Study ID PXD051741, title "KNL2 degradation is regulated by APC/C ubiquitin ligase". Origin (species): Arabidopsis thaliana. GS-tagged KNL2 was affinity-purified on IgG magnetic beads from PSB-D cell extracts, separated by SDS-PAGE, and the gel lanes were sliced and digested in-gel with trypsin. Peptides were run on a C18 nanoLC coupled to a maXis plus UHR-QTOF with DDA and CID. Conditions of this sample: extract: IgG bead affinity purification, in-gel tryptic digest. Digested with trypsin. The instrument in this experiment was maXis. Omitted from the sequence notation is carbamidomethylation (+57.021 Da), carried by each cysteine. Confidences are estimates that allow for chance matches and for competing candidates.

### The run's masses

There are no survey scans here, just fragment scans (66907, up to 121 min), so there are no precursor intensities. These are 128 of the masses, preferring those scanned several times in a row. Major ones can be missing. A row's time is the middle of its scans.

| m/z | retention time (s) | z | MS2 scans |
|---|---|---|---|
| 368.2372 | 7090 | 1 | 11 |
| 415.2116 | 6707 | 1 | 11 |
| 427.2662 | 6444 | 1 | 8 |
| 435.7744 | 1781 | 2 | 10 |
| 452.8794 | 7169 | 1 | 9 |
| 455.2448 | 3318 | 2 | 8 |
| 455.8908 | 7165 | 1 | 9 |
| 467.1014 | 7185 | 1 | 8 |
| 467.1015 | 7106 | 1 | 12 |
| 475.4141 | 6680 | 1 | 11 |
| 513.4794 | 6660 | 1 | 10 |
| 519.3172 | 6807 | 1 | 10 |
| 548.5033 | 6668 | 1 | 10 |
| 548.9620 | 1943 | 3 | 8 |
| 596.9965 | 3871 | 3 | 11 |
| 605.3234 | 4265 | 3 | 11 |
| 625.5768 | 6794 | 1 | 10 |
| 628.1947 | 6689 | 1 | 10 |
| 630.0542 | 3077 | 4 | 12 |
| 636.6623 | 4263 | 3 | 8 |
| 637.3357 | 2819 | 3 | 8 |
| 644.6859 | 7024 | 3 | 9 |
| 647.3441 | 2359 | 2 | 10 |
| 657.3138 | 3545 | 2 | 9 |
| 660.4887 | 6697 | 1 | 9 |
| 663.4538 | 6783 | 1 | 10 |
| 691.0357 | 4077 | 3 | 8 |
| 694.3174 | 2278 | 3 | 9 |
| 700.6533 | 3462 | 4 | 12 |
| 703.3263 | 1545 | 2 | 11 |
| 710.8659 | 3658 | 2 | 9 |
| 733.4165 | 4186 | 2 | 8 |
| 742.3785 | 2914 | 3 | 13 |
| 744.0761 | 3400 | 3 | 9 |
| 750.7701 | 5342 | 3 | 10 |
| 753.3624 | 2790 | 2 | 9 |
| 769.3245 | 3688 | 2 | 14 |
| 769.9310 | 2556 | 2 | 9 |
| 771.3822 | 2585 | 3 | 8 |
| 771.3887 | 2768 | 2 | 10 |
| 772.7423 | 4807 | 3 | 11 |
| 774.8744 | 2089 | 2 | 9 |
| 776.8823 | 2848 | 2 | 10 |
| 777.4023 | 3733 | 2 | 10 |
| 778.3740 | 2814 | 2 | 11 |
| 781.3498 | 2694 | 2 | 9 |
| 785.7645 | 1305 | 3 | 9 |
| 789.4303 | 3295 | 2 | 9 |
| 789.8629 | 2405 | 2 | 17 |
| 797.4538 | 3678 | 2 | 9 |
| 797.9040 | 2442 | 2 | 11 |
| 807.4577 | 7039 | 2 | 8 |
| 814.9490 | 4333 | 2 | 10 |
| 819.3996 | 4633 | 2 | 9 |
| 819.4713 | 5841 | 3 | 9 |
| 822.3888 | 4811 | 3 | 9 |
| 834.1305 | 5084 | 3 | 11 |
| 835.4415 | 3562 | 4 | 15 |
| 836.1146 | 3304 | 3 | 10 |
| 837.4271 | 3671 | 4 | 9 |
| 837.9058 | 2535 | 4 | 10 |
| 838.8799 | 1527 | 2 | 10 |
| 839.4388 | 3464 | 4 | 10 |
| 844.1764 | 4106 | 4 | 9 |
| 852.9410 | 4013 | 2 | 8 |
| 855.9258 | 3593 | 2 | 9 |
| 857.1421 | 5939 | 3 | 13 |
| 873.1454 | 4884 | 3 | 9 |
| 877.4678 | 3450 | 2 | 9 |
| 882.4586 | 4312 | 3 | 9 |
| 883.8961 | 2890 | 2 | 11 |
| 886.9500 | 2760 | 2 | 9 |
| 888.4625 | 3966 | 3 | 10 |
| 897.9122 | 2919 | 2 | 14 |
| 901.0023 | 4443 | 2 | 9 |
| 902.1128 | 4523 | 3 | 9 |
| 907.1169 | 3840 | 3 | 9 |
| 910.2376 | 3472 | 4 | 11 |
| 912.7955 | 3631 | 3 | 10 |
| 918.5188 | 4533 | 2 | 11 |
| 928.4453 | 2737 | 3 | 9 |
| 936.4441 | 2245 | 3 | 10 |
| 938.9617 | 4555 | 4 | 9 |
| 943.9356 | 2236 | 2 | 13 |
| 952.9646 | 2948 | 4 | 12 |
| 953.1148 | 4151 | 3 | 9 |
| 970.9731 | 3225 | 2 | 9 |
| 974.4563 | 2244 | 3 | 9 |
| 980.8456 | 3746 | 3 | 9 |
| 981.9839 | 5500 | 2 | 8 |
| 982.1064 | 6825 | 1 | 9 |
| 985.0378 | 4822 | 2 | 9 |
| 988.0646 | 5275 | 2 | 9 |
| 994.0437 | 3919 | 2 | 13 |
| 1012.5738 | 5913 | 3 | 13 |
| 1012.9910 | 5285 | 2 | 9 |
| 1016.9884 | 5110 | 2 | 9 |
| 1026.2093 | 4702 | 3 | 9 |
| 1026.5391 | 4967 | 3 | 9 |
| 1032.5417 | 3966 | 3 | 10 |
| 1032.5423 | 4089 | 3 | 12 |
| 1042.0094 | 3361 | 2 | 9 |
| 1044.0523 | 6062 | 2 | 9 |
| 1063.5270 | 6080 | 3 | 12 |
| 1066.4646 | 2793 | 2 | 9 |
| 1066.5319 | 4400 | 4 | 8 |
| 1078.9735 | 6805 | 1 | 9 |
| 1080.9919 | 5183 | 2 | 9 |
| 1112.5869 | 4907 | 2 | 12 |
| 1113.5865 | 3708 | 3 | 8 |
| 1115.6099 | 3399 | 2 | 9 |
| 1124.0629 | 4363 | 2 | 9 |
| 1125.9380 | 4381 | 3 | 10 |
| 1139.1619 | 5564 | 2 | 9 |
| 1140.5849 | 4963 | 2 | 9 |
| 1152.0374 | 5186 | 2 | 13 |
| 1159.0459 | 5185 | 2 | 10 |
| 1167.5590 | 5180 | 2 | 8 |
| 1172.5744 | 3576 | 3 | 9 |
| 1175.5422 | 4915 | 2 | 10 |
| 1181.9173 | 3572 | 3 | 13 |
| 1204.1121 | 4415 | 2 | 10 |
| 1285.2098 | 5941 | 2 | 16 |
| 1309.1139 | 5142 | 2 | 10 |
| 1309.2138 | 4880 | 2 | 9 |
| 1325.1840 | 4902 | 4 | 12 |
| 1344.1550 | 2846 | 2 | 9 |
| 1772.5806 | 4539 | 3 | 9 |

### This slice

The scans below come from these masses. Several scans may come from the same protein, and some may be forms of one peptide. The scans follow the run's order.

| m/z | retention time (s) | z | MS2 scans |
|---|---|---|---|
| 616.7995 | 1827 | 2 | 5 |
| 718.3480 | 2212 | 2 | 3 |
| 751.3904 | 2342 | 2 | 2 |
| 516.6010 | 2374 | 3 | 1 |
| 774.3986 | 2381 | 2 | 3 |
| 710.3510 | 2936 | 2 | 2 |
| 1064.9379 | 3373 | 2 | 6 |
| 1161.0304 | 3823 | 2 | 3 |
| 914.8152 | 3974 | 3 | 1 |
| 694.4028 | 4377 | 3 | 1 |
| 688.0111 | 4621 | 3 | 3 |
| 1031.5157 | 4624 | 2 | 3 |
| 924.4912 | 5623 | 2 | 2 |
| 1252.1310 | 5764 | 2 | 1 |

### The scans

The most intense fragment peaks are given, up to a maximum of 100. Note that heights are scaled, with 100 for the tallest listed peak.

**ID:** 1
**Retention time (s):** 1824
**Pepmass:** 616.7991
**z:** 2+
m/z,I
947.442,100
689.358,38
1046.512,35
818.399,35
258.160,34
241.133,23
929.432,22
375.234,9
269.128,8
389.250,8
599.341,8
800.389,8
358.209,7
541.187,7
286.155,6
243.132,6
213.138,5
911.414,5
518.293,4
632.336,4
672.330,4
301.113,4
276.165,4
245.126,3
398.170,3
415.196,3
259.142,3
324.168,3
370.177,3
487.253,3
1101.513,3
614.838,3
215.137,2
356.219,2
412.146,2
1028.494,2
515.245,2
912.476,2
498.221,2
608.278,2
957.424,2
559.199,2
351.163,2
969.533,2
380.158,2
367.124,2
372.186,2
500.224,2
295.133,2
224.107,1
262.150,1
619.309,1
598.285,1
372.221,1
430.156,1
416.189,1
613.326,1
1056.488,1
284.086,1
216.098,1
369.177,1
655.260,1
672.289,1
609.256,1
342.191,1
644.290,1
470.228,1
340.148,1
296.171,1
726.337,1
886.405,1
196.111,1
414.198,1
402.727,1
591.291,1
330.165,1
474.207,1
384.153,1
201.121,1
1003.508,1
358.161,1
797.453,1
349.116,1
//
Proposed peptide: WVEEGNEITR (0.99)
Protein: Pentatricopeptide repeat-containing protein At1g80270, mitochondrial (At1g80270, Q9C977)
Marked peaks:
ion	m/z
y(8)	947.442
y(6)	689.358
y(9)	1046.512
y(7)	818.399
a(2)	258.160
y(8)-H2O	929.432
y(3)	389.250
y(7)-H2O	800.389
b(2)	286.155
internal EI	243.132
y(4)	518.293
y(5)	632.336
y(6)-NH3	672.330
internal EGN	301.113
y(2)	276.165
b(3)	415.196
y(2)-NH3	259.142
internal IT	215.137
y(9)-H2O	1028.494
y(9)-NH3++	515.245
b(8)	957.424
y(3)-NH3	372.221
internal EEGN	430.156
internal VEE-H2O	340.148
internal GNEI	414.198
internal VEE	358.161

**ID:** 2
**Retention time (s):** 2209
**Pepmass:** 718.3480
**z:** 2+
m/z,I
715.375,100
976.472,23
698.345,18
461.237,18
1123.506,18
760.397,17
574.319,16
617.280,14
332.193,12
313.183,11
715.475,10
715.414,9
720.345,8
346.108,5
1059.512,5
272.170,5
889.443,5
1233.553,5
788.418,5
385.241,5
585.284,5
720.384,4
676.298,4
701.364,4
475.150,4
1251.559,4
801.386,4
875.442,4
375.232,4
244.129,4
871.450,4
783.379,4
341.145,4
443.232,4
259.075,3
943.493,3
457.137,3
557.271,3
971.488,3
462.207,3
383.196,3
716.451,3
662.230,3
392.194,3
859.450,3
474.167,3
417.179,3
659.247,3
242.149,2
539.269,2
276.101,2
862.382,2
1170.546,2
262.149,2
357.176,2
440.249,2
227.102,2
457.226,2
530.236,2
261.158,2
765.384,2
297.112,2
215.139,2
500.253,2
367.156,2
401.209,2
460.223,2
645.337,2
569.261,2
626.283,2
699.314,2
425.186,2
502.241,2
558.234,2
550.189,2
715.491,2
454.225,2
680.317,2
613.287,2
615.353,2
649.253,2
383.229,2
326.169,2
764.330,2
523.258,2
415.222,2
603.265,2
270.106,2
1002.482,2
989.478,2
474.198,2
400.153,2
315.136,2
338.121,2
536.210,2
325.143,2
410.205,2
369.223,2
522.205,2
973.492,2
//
Proposed peptide: ALQM[Oxidation]SEWLEANK (0.99)
Protein: Pentatricopeptide repeat-containing protein At1g80270, mitochondrial (At1g80270, Q9C977)
Marked peaks:
ion	m/z
y(8)	976.472
y(4)	461.237
y(9)	1123.506
y(6)	760.397
y(5)	574.319
y(10)-H2O++	617.280
y(3)	332.193
b(3)	313.183
y(9)-CH4SO	1059.512
y(7)	889.443
y(10)-H2O	1233.553
b(6)	676.298
y(10)	1251.559
y(2)-NH3	244.129
y(4)-H2O	443.232
b(7)	862.382
b(5)-NH3	530.236
y(2)	261.158
internal WLEA	500.253
b(4)	460.223
y(10)++	626.283

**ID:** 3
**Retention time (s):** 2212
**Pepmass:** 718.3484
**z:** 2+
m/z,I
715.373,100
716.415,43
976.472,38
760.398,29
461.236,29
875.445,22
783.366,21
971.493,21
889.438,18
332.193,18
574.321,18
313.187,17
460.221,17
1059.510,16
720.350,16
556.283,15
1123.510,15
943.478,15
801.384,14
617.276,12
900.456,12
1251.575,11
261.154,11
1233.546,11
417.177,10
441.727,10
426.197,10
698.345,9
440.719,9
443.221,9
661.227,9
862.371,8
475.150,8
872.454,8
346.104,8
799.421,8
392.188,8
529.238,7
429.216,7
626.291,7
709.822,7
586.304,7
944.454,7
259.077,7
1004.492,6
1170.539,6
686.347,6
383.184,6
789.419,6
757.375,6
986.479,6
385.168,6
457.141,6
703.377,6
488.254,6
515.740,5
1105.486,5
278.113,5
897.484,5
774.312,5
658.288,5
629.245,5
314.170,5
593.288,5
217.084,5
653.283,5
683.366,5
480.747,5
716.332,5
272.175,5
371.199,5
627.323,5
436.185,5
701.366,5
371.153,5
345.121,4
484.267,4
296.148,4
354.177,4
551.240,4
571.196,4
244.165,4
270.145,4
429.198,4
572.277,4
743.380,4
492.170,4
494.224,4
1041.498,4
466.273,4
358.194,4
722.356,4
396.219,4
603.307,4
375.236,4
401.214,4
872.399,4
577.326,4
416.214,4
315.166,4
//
Same precursor as scan 2 and at about the same time. Shared peaks include that scan's y(4), y(5), y(6), y(7), y(8), y(9), y(10) and y(10)++.
Proposed peptide: ALQM[Oxidation]SEWLEANK (0.99)
Protein: Pentatricopeptide repeat-containing protein At1g80270, mitochondrial (At1g80270, Q9C977)
Marked peaks:
ion	m/z
y(8)	976.472
y(6)	760.398
y(4)	461.236
y(7)	889.438
y(3)	332.193
y(5)	574.321
b(3)	313.187
b(4)	460.221
y(9)-CH4SO	1059.510
y(9)	1123.510
y(10)-H2O++	617.276
y(10)	1251.575
y(2)	261.154
y(10)-H2O	1233.546
y(4)-H2O	443.221
b(7)	862.371
b(5)-H2O	529.238
internal EWL	429.216
y(10)++	626.291
precursor-NH3++	709.822
precursor-CH4SO++	686.347
y(9)-H2O	1105.486
b(6)-H2O	658.288
internal LEA	314.170
y(6)-NH3	743.380
y(3)-NH3	315.166

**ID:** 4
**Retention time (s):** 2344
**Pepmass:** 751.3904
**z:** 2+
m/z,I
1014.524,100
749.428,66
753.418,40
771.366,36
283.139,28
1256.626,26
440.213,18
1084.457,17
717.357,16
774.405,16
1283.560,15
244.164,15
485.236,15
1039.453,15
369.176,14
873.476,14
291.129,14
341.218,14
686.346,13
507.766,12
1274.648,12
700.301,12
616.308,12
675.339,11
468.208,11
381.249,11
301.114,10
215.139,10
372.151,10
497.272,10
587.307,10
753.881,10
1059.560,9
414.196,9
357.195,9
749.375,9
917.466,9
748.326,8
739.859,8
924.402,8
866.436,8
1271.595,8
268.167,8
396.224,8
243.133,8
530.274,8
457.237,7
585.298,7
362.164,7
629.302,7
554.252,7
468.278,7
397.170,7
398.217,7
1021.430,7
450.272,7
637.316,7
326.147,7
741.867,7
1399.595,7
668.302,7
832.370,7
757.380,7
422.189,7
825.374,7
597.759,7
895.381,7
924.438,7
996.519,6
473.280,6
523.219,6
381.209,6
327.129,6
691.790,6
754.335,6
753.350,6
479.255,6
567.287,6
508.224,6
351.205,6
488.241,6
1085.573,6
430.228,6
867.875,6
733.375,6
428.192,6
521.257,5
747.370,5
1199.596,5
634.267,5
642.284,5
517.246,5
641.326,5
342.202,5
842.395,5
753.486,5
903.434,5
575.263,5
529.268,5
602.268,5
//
Proposed peptide: VQSQWVVSDGQLR (0.90)
Protein: Exocyst complex component EXO70B2 (EXO70B2, Q9LMJ4)
Marked peaks:
ion	m/z
y(11)-H2O	1256.626
y(7)	774.405
y(8)	873.476
y(11)	1274.648
y(6)	675.339
y(9)	1059.560
y(9)++	530.274
y(10)-H2O++	585.298
b(5)	629.302
y(7)-NH3	757.380
y(4)	473.280

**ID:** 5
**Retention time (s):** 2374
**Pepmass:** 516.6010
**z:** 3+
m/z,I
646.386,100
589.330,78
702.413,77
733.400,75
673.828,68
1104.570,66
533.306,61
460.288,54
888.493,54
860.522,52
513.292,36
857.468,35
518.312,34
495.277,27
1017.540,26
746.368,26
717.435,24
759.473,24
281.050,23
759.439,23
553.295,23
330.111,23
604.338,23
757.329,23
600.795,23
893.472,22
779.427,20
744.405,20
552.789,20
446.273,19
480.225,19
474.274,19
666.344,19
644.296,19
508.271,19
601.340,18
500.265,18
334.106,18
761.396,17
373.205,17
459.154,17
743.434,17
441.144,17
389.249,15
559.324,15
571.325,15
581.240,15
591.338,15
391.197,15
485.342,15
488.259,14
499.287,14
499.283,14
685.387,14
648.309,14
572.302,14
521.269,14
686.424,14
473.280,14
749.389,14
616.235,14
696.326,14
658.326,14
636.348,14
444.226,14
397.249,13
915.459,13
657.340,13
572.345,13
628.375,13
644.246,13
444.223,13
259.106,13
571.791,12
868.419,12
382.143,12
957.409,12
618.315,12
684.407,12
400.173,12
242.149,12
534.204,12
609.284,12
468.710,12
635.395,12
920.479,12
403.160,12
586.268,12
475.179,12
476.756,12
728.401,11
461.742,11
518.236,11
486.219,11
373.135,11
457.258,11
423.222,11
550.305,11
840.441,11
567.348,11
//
Proposed peptide: ALQMSEWLEANKK (0.99)
Protein: Pentatricopeptide repeat-containing protein At1g80270, mitochondrial (At1g80270, Q9C977)
Marked peaks:
ion	m/z
y(5)	589.330
y(6)	702.413
y(11)-NH3++	673.828
y(9)	1104.570
y(4)	460.288
y(7)	888.493
y(8)	1017.540
y(9)++ M+1	553.295
y(9)++	552.789
y(8)-H2O++	500.265
y(3)	389.249
y(5)-H2O	571.325
y(6)-NH3	685.387
y(5)-NH3	572.302
b(4)	444.226
y(10)++	618.315
y(6)-H2O	684.407
internal MSEW	534.204
internal SEW	403.160
Probably co-isolated: ATTILSLASR [z=2] - y(4) 446.273, y(5) 533.306, y(6) 646.386, y(7) 759.473, y(8) 860.522

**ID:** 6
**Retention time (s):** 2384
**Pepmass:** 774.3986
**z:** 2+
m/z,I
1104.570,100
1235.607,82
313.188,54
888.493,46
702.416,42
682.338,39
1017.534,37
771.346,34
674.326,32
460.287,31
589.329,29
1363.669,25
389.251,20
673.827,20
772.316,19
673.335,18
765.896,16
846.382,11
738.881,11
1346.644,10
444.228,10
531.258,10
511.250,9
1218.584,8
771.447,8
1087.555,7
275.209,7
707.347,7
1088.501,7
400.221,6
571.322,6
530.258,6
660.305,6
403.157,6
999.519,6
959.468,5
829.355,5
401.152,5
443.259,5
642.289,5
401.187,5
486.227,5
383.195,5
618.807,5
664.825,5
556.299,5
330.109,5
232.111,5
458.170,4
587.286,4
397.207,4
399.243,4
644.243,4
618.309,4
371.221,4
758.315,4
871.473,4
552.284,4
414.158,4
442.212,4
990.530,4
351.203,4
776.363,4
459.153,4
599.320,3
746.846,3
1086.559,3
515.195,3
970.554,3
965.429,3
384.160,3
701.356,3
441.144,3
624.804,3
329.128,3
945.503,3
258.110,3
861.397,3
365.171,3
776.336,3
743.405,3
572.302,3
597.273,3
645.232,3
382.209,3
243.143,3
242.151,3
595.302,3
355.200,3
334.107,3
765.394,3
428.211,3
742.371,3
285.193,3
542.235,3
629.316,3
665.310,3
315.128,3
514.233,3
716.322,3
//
The same neutral mass as scan 5, at another charge and at about the same time. Recurring here: that scan's y(3), y(4), y(5), y(6), y(7), y(8), y(9) and y(10)++.
Proposed peptide: ALQMSEWLEANKK (0.99)
Protein: Pentatricopeptide repeat-containing protein At1g80270, mitochondrial (At1g80270, Q9C977)
Marked peaks:
ion	m/z
y(9)	1104.570
y(10)	1235.607
b(3)	313.188
y(7)	888.493
y(6)	702.416
y(11)++	682.338
y(8)	1017.534
y(11)-NH3++ M+1	674.326
y(4)	460.287
y(5)	589.329
y(11)	1363.669
y(3)	389.251
y(11)-NH3++	673.827
y(11)-H2O++	673.335
b(7)	846.382
y(12)++	738.881
y(11)-NH3	1346.644
b(4)	444.228
b(5)	531.258
y(10)-NH3	1218.584
y(2)	275.209
b(9)	1088.501
y(5)-H2O	571.322
b(6)	660.305
y(8)-H2O	999.519
b(8)	959.468
b(7)-NH3	829.355
y(4)-NH3	443.259
b(6)-H2O	642.289
y(10)++ M+1	618.807
y(10)++	618.309
y(7)-NH3	871.473
y(9)-H2O	1086.559
y(5)-NH3	572.302
internal NK	243.143
internal LQ	242.151
precursor-H2O++	765.394
internal LEAN	428.211
a(3)	285.193
internal EAN	315.128
b(5)-NH3	514.233

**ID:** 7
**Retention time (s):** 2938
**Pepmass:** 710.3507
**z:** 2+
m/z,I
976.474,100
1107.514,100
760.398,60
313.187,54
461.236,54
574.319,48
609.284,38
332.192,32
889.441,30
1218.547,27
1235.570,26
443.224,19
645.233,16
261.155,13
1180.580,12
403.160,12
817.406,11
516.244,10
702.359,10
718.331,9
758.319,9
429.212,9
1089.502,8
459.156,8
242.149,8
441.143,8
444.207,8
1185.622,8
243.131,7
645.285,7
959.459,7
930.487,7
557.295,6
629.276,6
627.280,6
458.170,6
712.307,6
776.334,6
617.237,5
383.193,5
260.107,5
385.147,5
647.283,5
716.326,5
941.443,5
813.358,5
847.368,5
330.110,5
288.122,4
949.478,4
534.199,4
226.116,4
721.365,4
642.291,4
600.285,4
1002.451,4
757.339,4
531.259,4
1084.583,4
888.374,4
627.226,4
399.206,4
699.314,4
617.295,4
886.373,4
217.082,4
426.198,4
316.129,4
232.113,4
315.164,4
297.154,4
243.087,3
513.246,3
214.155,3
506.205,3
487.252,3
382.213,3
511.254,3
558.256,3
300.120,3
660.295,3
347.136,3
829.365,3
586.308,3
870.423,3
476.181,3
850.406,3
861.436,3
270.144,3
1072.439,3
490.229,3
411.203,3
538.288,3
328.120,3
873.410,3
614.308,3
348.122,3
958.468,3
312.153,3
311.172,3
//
Compared with scan 2, this peptide measures about 15.99 Da lighter. The peaks in common include that scan's b(3), y(2), y(3), y(4), y(5), y(6), y(7) and y(8). Moved by the same mass: that scan's b(6) to 660.295, y(9) to 1107.514, y(10) to 1235.570.
Proposed peptide: ALQMSEWLEANK (0.99)
Protein: Pentatricopeptide repeat-containing protein At1g80270, mitochondrial (At1g80270, Q9C977)
Marked peaks:
ion	m/z
y(8)	976.474
y(9)	1107.514
y(6)	760.398
b(3)	313.187
y(4)	461.236
y(5)	574.319
y(10)-H2O++	609.284
y(3)	332.192
y(7)	889.441
y(10)-NH3	1218.547
y(10)	1235.570
y(4)-H2O	443.224
y(2)	261.155
internal SEW	403.160
internal SEWL	516.244
internal EWL	429.212
y(9)-H2O	1089.502
internal LQ	242.149
y(4)-NH3	444.207
b(8)	959.459
y(5)-NH3	557.295
internal QM	260.107
internal SEW-H2O	385.147
internal MSE-H2O	330.110
internal MSEW	534.199
b(6)-H2O	642.291
b(5)	531.259
internal SE	217.082
internal EW	316.129
internal QM-CO	232.113
y(3)-NH3	315.164
b(5)-H2O	513.246
internal LQ-CO	214.155
internal EWLE	558.256
b(6)	660.295
internal QMS	347.136
internal QMSE	476.181
internal EWL-H2O	411.203
internal MSE	348.122
y(8)-H2O	958.468

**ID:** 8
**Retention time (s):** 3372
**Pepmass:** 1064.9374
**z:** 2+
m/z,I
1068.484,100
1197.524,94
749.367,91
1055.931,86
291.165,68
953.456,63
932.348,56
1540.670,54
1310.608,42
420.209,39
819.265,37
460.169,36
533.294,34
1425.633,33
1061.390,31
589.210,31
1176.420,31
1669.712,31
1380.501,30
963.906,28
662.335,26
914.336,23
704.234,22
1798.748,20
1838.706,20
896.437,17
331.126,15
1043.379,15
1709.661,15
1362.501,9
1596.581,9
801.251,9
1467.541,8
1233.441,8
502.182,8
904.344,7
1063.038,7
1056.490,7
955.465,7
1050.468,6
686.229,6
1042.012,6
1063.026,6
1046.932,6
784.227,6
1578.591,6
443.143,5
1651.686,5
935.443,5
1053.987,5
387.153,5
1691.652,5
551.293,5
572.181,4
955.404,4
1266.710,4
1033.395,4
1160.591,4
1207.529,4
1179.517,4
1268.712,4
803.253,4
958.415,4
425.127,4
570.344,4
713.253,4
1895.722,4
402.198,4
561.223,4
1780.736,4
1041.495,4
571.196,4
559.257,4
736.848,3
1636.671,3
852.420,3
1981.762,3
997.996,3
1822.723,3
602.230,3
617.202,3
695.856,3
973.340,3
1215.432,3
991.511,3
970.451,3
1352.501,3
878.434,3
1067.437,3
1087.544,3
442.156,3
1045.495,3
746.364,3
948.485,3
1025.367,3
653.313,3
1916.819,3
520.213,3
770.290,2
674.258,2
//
Proposed peptide: SDQEEDDLEDGFSELEGSK (0.99)
Protein: Pentatricopeptide repeat-containing protein At1g80270, mitochondrial (At1g80270, Q9C977)
Marked peaks:
ion	m/z
y(10)	1068.484
y(11)	1197.524
y(7)	749.367
precursor-H2O++	1055.931
y(3)	291.165
y(9)	953.456
b(8)	932.348
y(14)	1540.670
y(12)	1310.608
y(4)	420.209
b(7)	819.265
b(4)	460.169
y(5)	533.294
y(13)	1425.633
b(9)	1061.390
b(5)	589.210
b(10)	1176.420
y(15)	1669.712
b(12)	1380.501
y(17)++	963.906
y(6)	662.335
b(8)-H2O	914.336
b(6)	704.234
y(16)	1798.748
b(16)	1838.706
y(8)	896.437
b(3)	331.126
b(9)-H2O	1043.379
b(15)	1709.661
b(12)-H2O	1362.501
b(14)	1596.581
b(7)-H2O	801.251
b(13)	1467.541
b(11)	1233.441
y(10)-H2O	1050.468
b(6)-H2O	686.229
b(4)-NH3	443.143
y(15)-H2O	1651.686
y(9)-H2O	935.443
internal QEE	387.153
b(15)-H2O	1691.652
b(5)-NH3	572.181
y(17)-NH3++	955.404
a(9)	1033.395
y(11)-H2O	1179.517
b(17)	1895.722
y(4)-H2O	402.198
y(16)-H2O	1780.736
b(5)-H2O	571.196
b(11)-H2O	1215.432
y(8)-H2O	878.434
b(4)-H2O	442.156

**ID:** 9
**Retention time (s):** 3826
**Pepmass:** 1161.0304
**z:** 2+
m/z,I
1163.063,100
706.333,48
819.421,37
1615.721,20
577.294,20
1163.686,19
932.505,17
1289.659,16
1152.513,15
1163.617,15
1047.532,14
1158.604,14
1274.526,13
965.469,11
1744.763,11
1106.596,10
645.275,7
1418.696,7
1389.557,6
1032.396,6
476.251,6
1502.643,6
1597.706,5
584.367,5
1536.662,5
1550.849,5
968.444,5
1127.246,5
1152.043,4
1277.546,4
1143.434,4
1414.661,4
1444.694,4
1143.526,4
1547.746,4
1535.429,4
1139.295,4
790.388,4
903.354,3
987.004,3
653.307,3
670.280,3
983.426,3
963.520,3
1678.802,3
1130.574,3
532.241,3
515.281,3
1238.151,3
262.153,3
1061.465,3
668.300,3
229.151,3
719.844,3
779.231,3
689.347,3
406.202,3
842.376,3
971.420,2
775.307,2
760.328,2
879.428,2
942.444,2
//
Proposed peptide: LSADEEEEEELDLIETDVSR (0.99)
Protein: Pentatricopeptide repeat-containing protein At1g80270, mitochondrial (At1g80270, Q9C977)
Marked peaks:
ion	m/z
y(6)	706.333
y(7)	819.421
b(14)	1615.721
y(5)	577.294
y(8)	932.505
y(11)	1289.659
precursor-NH3++	1152.513
y(9)	1047.532
b(11)	1274.526
b(15)	1744.763
b(6)	645.275
y(12)	1418.696
b(12)	1389.557
b(9)	1032.396
y(4)	476.251
b(13)	1502.643
b(14)-H2O	1597.706
b(10)-H2O	1143.434
y(13)	1547.746
b(8)	903.354
y(2)	262.153

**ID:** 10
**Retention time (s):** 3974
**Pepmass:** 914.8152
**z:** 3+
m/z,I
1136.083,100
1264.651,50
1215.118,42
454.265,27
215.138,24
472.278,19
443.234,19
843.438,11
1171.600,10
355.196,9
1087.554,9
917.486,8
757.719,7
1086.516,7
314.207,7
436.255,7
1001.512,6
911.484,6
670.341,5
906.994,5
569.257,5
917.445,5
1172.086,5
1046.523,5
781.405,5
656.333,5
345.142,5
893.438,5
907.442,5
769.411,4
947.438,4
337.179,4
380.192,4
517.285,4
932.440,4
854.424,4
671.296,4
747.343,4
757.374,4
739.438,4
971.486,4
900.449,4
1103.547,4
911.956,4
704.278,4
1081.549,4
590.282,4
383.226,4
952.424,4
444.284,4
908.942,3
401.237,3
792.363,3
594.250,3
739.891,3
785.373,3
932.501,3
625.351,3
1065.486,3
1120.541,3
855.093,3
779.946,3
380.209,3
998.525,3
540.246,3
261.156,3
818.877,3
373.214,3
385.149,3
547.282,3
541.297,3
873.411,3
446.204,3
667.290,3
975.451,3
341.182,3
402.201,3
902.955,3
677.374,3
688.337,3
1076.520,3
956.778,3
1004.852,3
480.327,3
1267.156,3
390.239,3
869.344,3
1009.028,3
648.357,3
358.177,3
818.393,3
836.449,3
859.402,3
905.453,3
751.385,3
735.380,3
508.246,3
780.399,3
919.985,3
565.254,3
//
Proposed peptide: TIVSAPGLSIGSALDKWVEEGNEITR (0.90)
Protein: Pentatricopeptide repeat-containing protein At1g80270, mitochondrial (At1g80270, Q9C977)
Marked peaks:
ion	m/z
y(21)++	1136.083
y(24)++	1264.651
y(23)++	1215.118
b(5)-H2O	454.265
b(2)	215.138
b(5)	472.278
y(24)+++	843.438
y(22)++	1171.600
internal VSAP	355.196
y(20)++	1087.554
b(3)	314.207
y(16)-H2O++	893.438
y(8)	947.438
b(8)	739.438
b(4)-H2O	383.226
a(5)	444.284
b(4)	401.237
y(7)	818.393

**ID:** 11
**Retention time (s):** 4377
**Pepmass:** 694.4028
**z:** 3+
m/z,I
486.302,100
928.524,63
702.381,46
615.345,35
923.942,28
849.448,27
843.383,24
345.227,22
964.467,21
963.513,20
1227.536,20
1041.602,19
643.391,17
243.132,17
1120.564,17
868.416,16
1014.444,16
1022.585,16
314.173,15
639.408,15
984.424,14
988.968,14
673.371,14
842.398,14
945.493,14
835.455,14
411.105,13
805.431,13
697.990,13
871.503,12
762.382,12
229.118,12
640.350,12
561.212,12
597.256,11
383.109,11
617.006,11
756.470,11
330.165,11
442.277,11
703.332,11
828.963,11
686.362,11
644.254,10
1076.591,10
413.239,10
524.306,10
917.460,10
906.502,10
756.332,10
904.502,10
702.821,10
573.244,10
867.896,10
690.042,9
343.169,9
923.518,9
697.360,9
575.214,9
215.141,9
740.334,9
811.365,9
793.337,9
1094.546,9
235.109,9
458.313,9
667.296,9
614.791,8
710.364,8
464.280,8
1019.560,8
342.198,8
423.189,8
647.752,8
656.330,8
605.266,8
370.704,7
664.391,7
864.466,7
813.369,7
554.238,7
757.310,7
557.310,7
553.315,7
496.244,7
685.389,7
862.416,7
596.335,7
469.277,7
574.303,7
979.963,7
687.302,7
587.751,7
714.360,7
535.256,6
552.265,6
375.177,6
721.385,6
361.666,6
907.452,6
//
Proposed peptide: IVIEALQSSVIGDLNAIAVR (0.90)
Protein: Exocyst complex component EXO70B2 (EXO70B2, Q9LMJ4)
Marked peaks:
ion	m/z
y(9)	928.524
y(3)	345.227
y(10)	1041.602
y(6)	643.391
b(10)-H2O	1022.585
b(6)	639.408
y(8)	871.503
y(7)	756.470
b(9)-H2O	923.518
y(4)	458.313

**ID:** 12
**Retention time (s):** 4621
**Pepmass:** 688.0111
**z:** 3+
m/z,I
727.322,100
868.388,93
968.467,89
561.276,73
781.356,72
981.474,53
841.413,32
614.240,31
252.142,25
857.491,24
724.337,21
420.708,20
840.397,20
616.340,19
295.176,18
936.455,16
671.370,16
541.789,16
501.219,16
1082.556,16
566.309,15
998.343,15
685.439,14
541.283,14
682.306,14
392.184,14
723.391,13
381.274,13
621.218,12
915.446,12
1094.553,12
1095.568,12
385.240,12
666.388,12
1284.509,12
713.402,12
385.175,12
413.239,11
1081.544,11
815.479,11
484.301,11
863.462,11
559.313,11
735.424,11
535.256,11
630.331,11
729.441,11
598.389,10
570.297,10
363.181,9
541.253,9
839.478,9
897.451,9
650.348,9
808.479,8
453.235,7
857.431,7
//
Proposed peptide: DPSAAGDILQILSGYGASGNR (0.90)
Protein: Exocyst complex component EXO70B2 (EXO70B2, Q9LMJ4)
Marked peaks:
ion	m/z
b(8)	727.322
y(9)	868.388
b(10)	968.467
y(6)	561.276
y(8)	781.356
y(10)	981.474
b(7)	614.240
y(7)	724.337
b(9)	840.397
y(11)	1094.553
b(11)	1081.544

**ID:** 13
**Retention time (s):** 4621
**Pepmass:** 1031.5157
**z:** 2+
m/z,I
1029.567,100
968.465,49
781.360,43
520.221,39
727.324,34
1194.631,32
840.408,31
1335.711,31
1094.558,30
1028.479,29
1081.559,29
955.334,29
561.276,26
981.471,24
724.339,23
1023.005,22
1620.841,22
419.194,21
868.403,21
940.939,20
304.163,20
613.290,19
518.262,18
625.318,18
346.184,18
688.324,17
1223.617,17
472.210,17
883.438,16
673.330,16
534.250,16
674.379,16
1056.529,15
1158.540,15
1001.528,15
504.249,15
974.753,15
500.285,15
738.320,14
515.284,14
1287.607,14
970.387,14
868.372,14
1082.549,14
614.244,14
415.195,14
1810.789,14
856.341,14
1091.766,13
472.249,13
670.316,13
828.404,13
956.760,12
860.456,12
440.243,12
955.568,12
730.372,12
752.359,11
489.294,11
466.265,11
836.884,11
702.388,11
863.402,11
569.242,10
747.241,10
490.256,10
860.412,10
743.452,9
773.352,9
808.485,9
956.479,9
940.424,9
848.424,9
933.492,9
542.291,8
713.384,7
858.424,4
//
Same neutral mass as scan 12, in a different charge state and at about the same time. The peaks in common include scan 12's b(10), b(11), y(6), y(7), y(8), y(9), y(10) and y(11).
Proposed peptide: DPSAAGDILQILSGYGASGNR (0.99)
Protein: Exocyst complex component EXO70B2 (EXO70B2, Q9LMJ4)
Marked peaks:
ion	m/z
b(10)	968.465
y(8)	781.360
b(8)	727.324
b(12)	1194.631
b(9)	840.408
y(13)	1335.711
y(11)	1094.558
b(11)	1081.559
y(6)	561.276
y(10)	981.471
y(7)	724.339
precursor-NH3++	1023.005
y(16)	1620.841
y(9)	868.403
y(3)	346.184
y(5)	504.249
b(7)	614.244

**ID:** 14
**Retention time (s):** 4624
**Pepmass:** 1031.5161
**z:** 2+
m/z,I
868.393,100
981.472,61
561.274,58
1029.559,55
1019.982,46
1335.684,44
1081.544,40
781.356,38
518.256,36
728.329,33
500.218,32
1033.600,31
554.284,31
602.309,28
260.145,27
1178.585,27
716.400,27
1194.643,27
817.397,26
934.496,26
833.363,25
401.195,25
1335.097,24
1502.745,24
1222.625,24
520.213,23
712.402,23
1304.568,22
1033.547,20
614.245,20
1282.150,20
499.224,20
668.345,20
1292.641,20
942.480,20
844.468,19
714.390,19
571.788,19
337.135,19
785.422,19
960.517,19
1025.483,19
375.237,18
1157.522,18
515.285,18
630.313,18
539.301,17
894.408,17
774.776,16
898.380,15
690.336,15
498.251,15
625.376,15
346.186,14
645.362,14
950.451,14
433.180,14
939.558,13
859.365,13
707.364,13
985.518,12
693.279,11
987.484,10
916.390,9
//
The same precursor as scan 13 and at about the same time. Recurring here: scan 13's b(11), b(12), y(3), y(6), y(8), y(9), y(10) and y(13).
Proposed peptide: DPSAAGDILQILSGYGASGNR (0.90)
Protein: Exocyst complex component EXO70B2 (EXO70B2, Q9LMJ4)
Marked peaks:
ion	m/z
y(9)	868.393
y(10)	981.472
y(6)	561.274
y(13)	1335.684
b(11)	1081.544
y(8)	781.356
b(12)	1194.643
y(12)	1222.625
b(7)	614.245
b(6)	499.224
y(13)++	668.345
y(3)	346.186
b(10)-H2O	950.451

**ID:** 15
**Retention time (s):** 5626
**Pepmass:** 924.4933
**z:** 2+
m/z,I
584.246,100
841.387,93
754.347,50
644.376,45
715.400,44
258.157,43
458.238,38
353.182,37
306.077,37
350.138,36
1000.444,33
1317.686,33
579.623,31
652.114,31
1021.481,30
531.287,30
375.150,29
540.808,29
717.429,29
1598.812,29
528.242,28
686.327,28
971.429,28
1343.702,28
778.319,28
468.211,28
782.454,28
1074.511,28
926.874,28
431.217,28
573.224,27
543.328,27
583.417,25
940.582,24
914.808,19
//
Proposed peptide: TFLDSVDELLAIAGDLR (0.50) / anything else (0.50)
Protein: Exocyst complex component EXO70B2 (EXO70B2, Q9LMJ4), if the peptide is right
Marked peaks:
ion	m/z
y(6)	644.376
y(7)	715.400
b(12)	1317.686
y(5)	531.287

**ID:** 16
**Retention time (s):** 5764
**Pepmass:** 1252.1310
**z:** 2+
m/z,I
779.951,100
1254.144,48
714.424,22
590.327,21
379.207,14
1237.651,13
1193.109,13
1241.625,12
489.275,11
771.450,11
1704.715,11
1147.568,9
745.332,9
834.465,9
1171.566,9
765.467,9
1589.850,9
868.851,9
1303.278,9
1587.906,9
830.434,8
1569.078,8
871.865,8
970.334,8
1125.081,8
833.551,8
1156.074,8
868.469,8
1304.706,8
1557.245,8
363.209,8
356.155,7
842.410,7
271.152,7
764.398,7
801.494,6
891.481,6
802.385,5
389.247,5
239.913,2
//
Proposed peptide: unknown

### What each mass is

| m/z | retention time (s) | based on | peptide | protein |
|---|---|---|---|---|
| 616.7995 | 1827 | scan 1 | WVEEGNEITR | At1g80270 |
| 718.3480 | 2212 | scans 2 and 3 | ALQM[Oxidation]SEWLEANK | At1g80270 |
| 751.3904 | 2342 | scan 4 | VQSQWVVSDGQLR | EXO70B2 |
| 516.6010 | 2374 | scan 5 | ALQMSEWLEANKK | At1g80270 |
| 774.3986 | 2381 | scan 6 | ALQMSEWLEANKK | At1g80270 |
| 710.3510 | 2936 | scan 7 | ALQMSEWLEANK | At1g80270 |
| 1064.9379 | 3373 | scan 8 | SDQEEDDLEDGFSELEGSK | At1g80270 |
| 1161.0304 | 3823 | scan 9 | LSADEEEEEELDLIETDVSR | At1g80270 |
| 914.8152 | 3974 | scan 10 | TIVSAPGLSIGSALDKWVEEGNEITR | At1g80270 |
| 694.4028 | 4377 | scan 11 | IVIEALQSSVIGDLNAIAVR | EXO70B2 |
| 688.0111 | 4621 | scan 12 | DPSAAGDILQILSGYGASGNR | EXO70B2 |
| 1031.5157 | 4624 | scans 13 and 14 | DPSAAGDILQILSGYGASGNR | EXO70B2 |
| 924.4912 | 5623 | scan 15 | TFLDSVDELLAIAGDLR (uncertain) | EXO70B2, if the peptide is right |
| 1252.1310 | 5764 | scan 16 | no label | - |

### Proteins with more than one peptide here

- Scans 1, 2, 3, 5, 6, 7, 8, 9 and 10: 6 peptides of Pentatricopeptide repeat-containing protein At1g80270, mitochondrial (At1g80270, Q9C977). These scans cover residues 70-88, 103-122, 135-160 and 179-191 of its 596 residues.
- Scans 4, 11, 12, 13 and 14: 3 peptides of Exocyst complex component EXO70B2 (EXO70B2, Q9LMJ4). These scans cover residues 23-43, 176-195 and 530-542 of its 599 residues. Scan 15 may belong here too.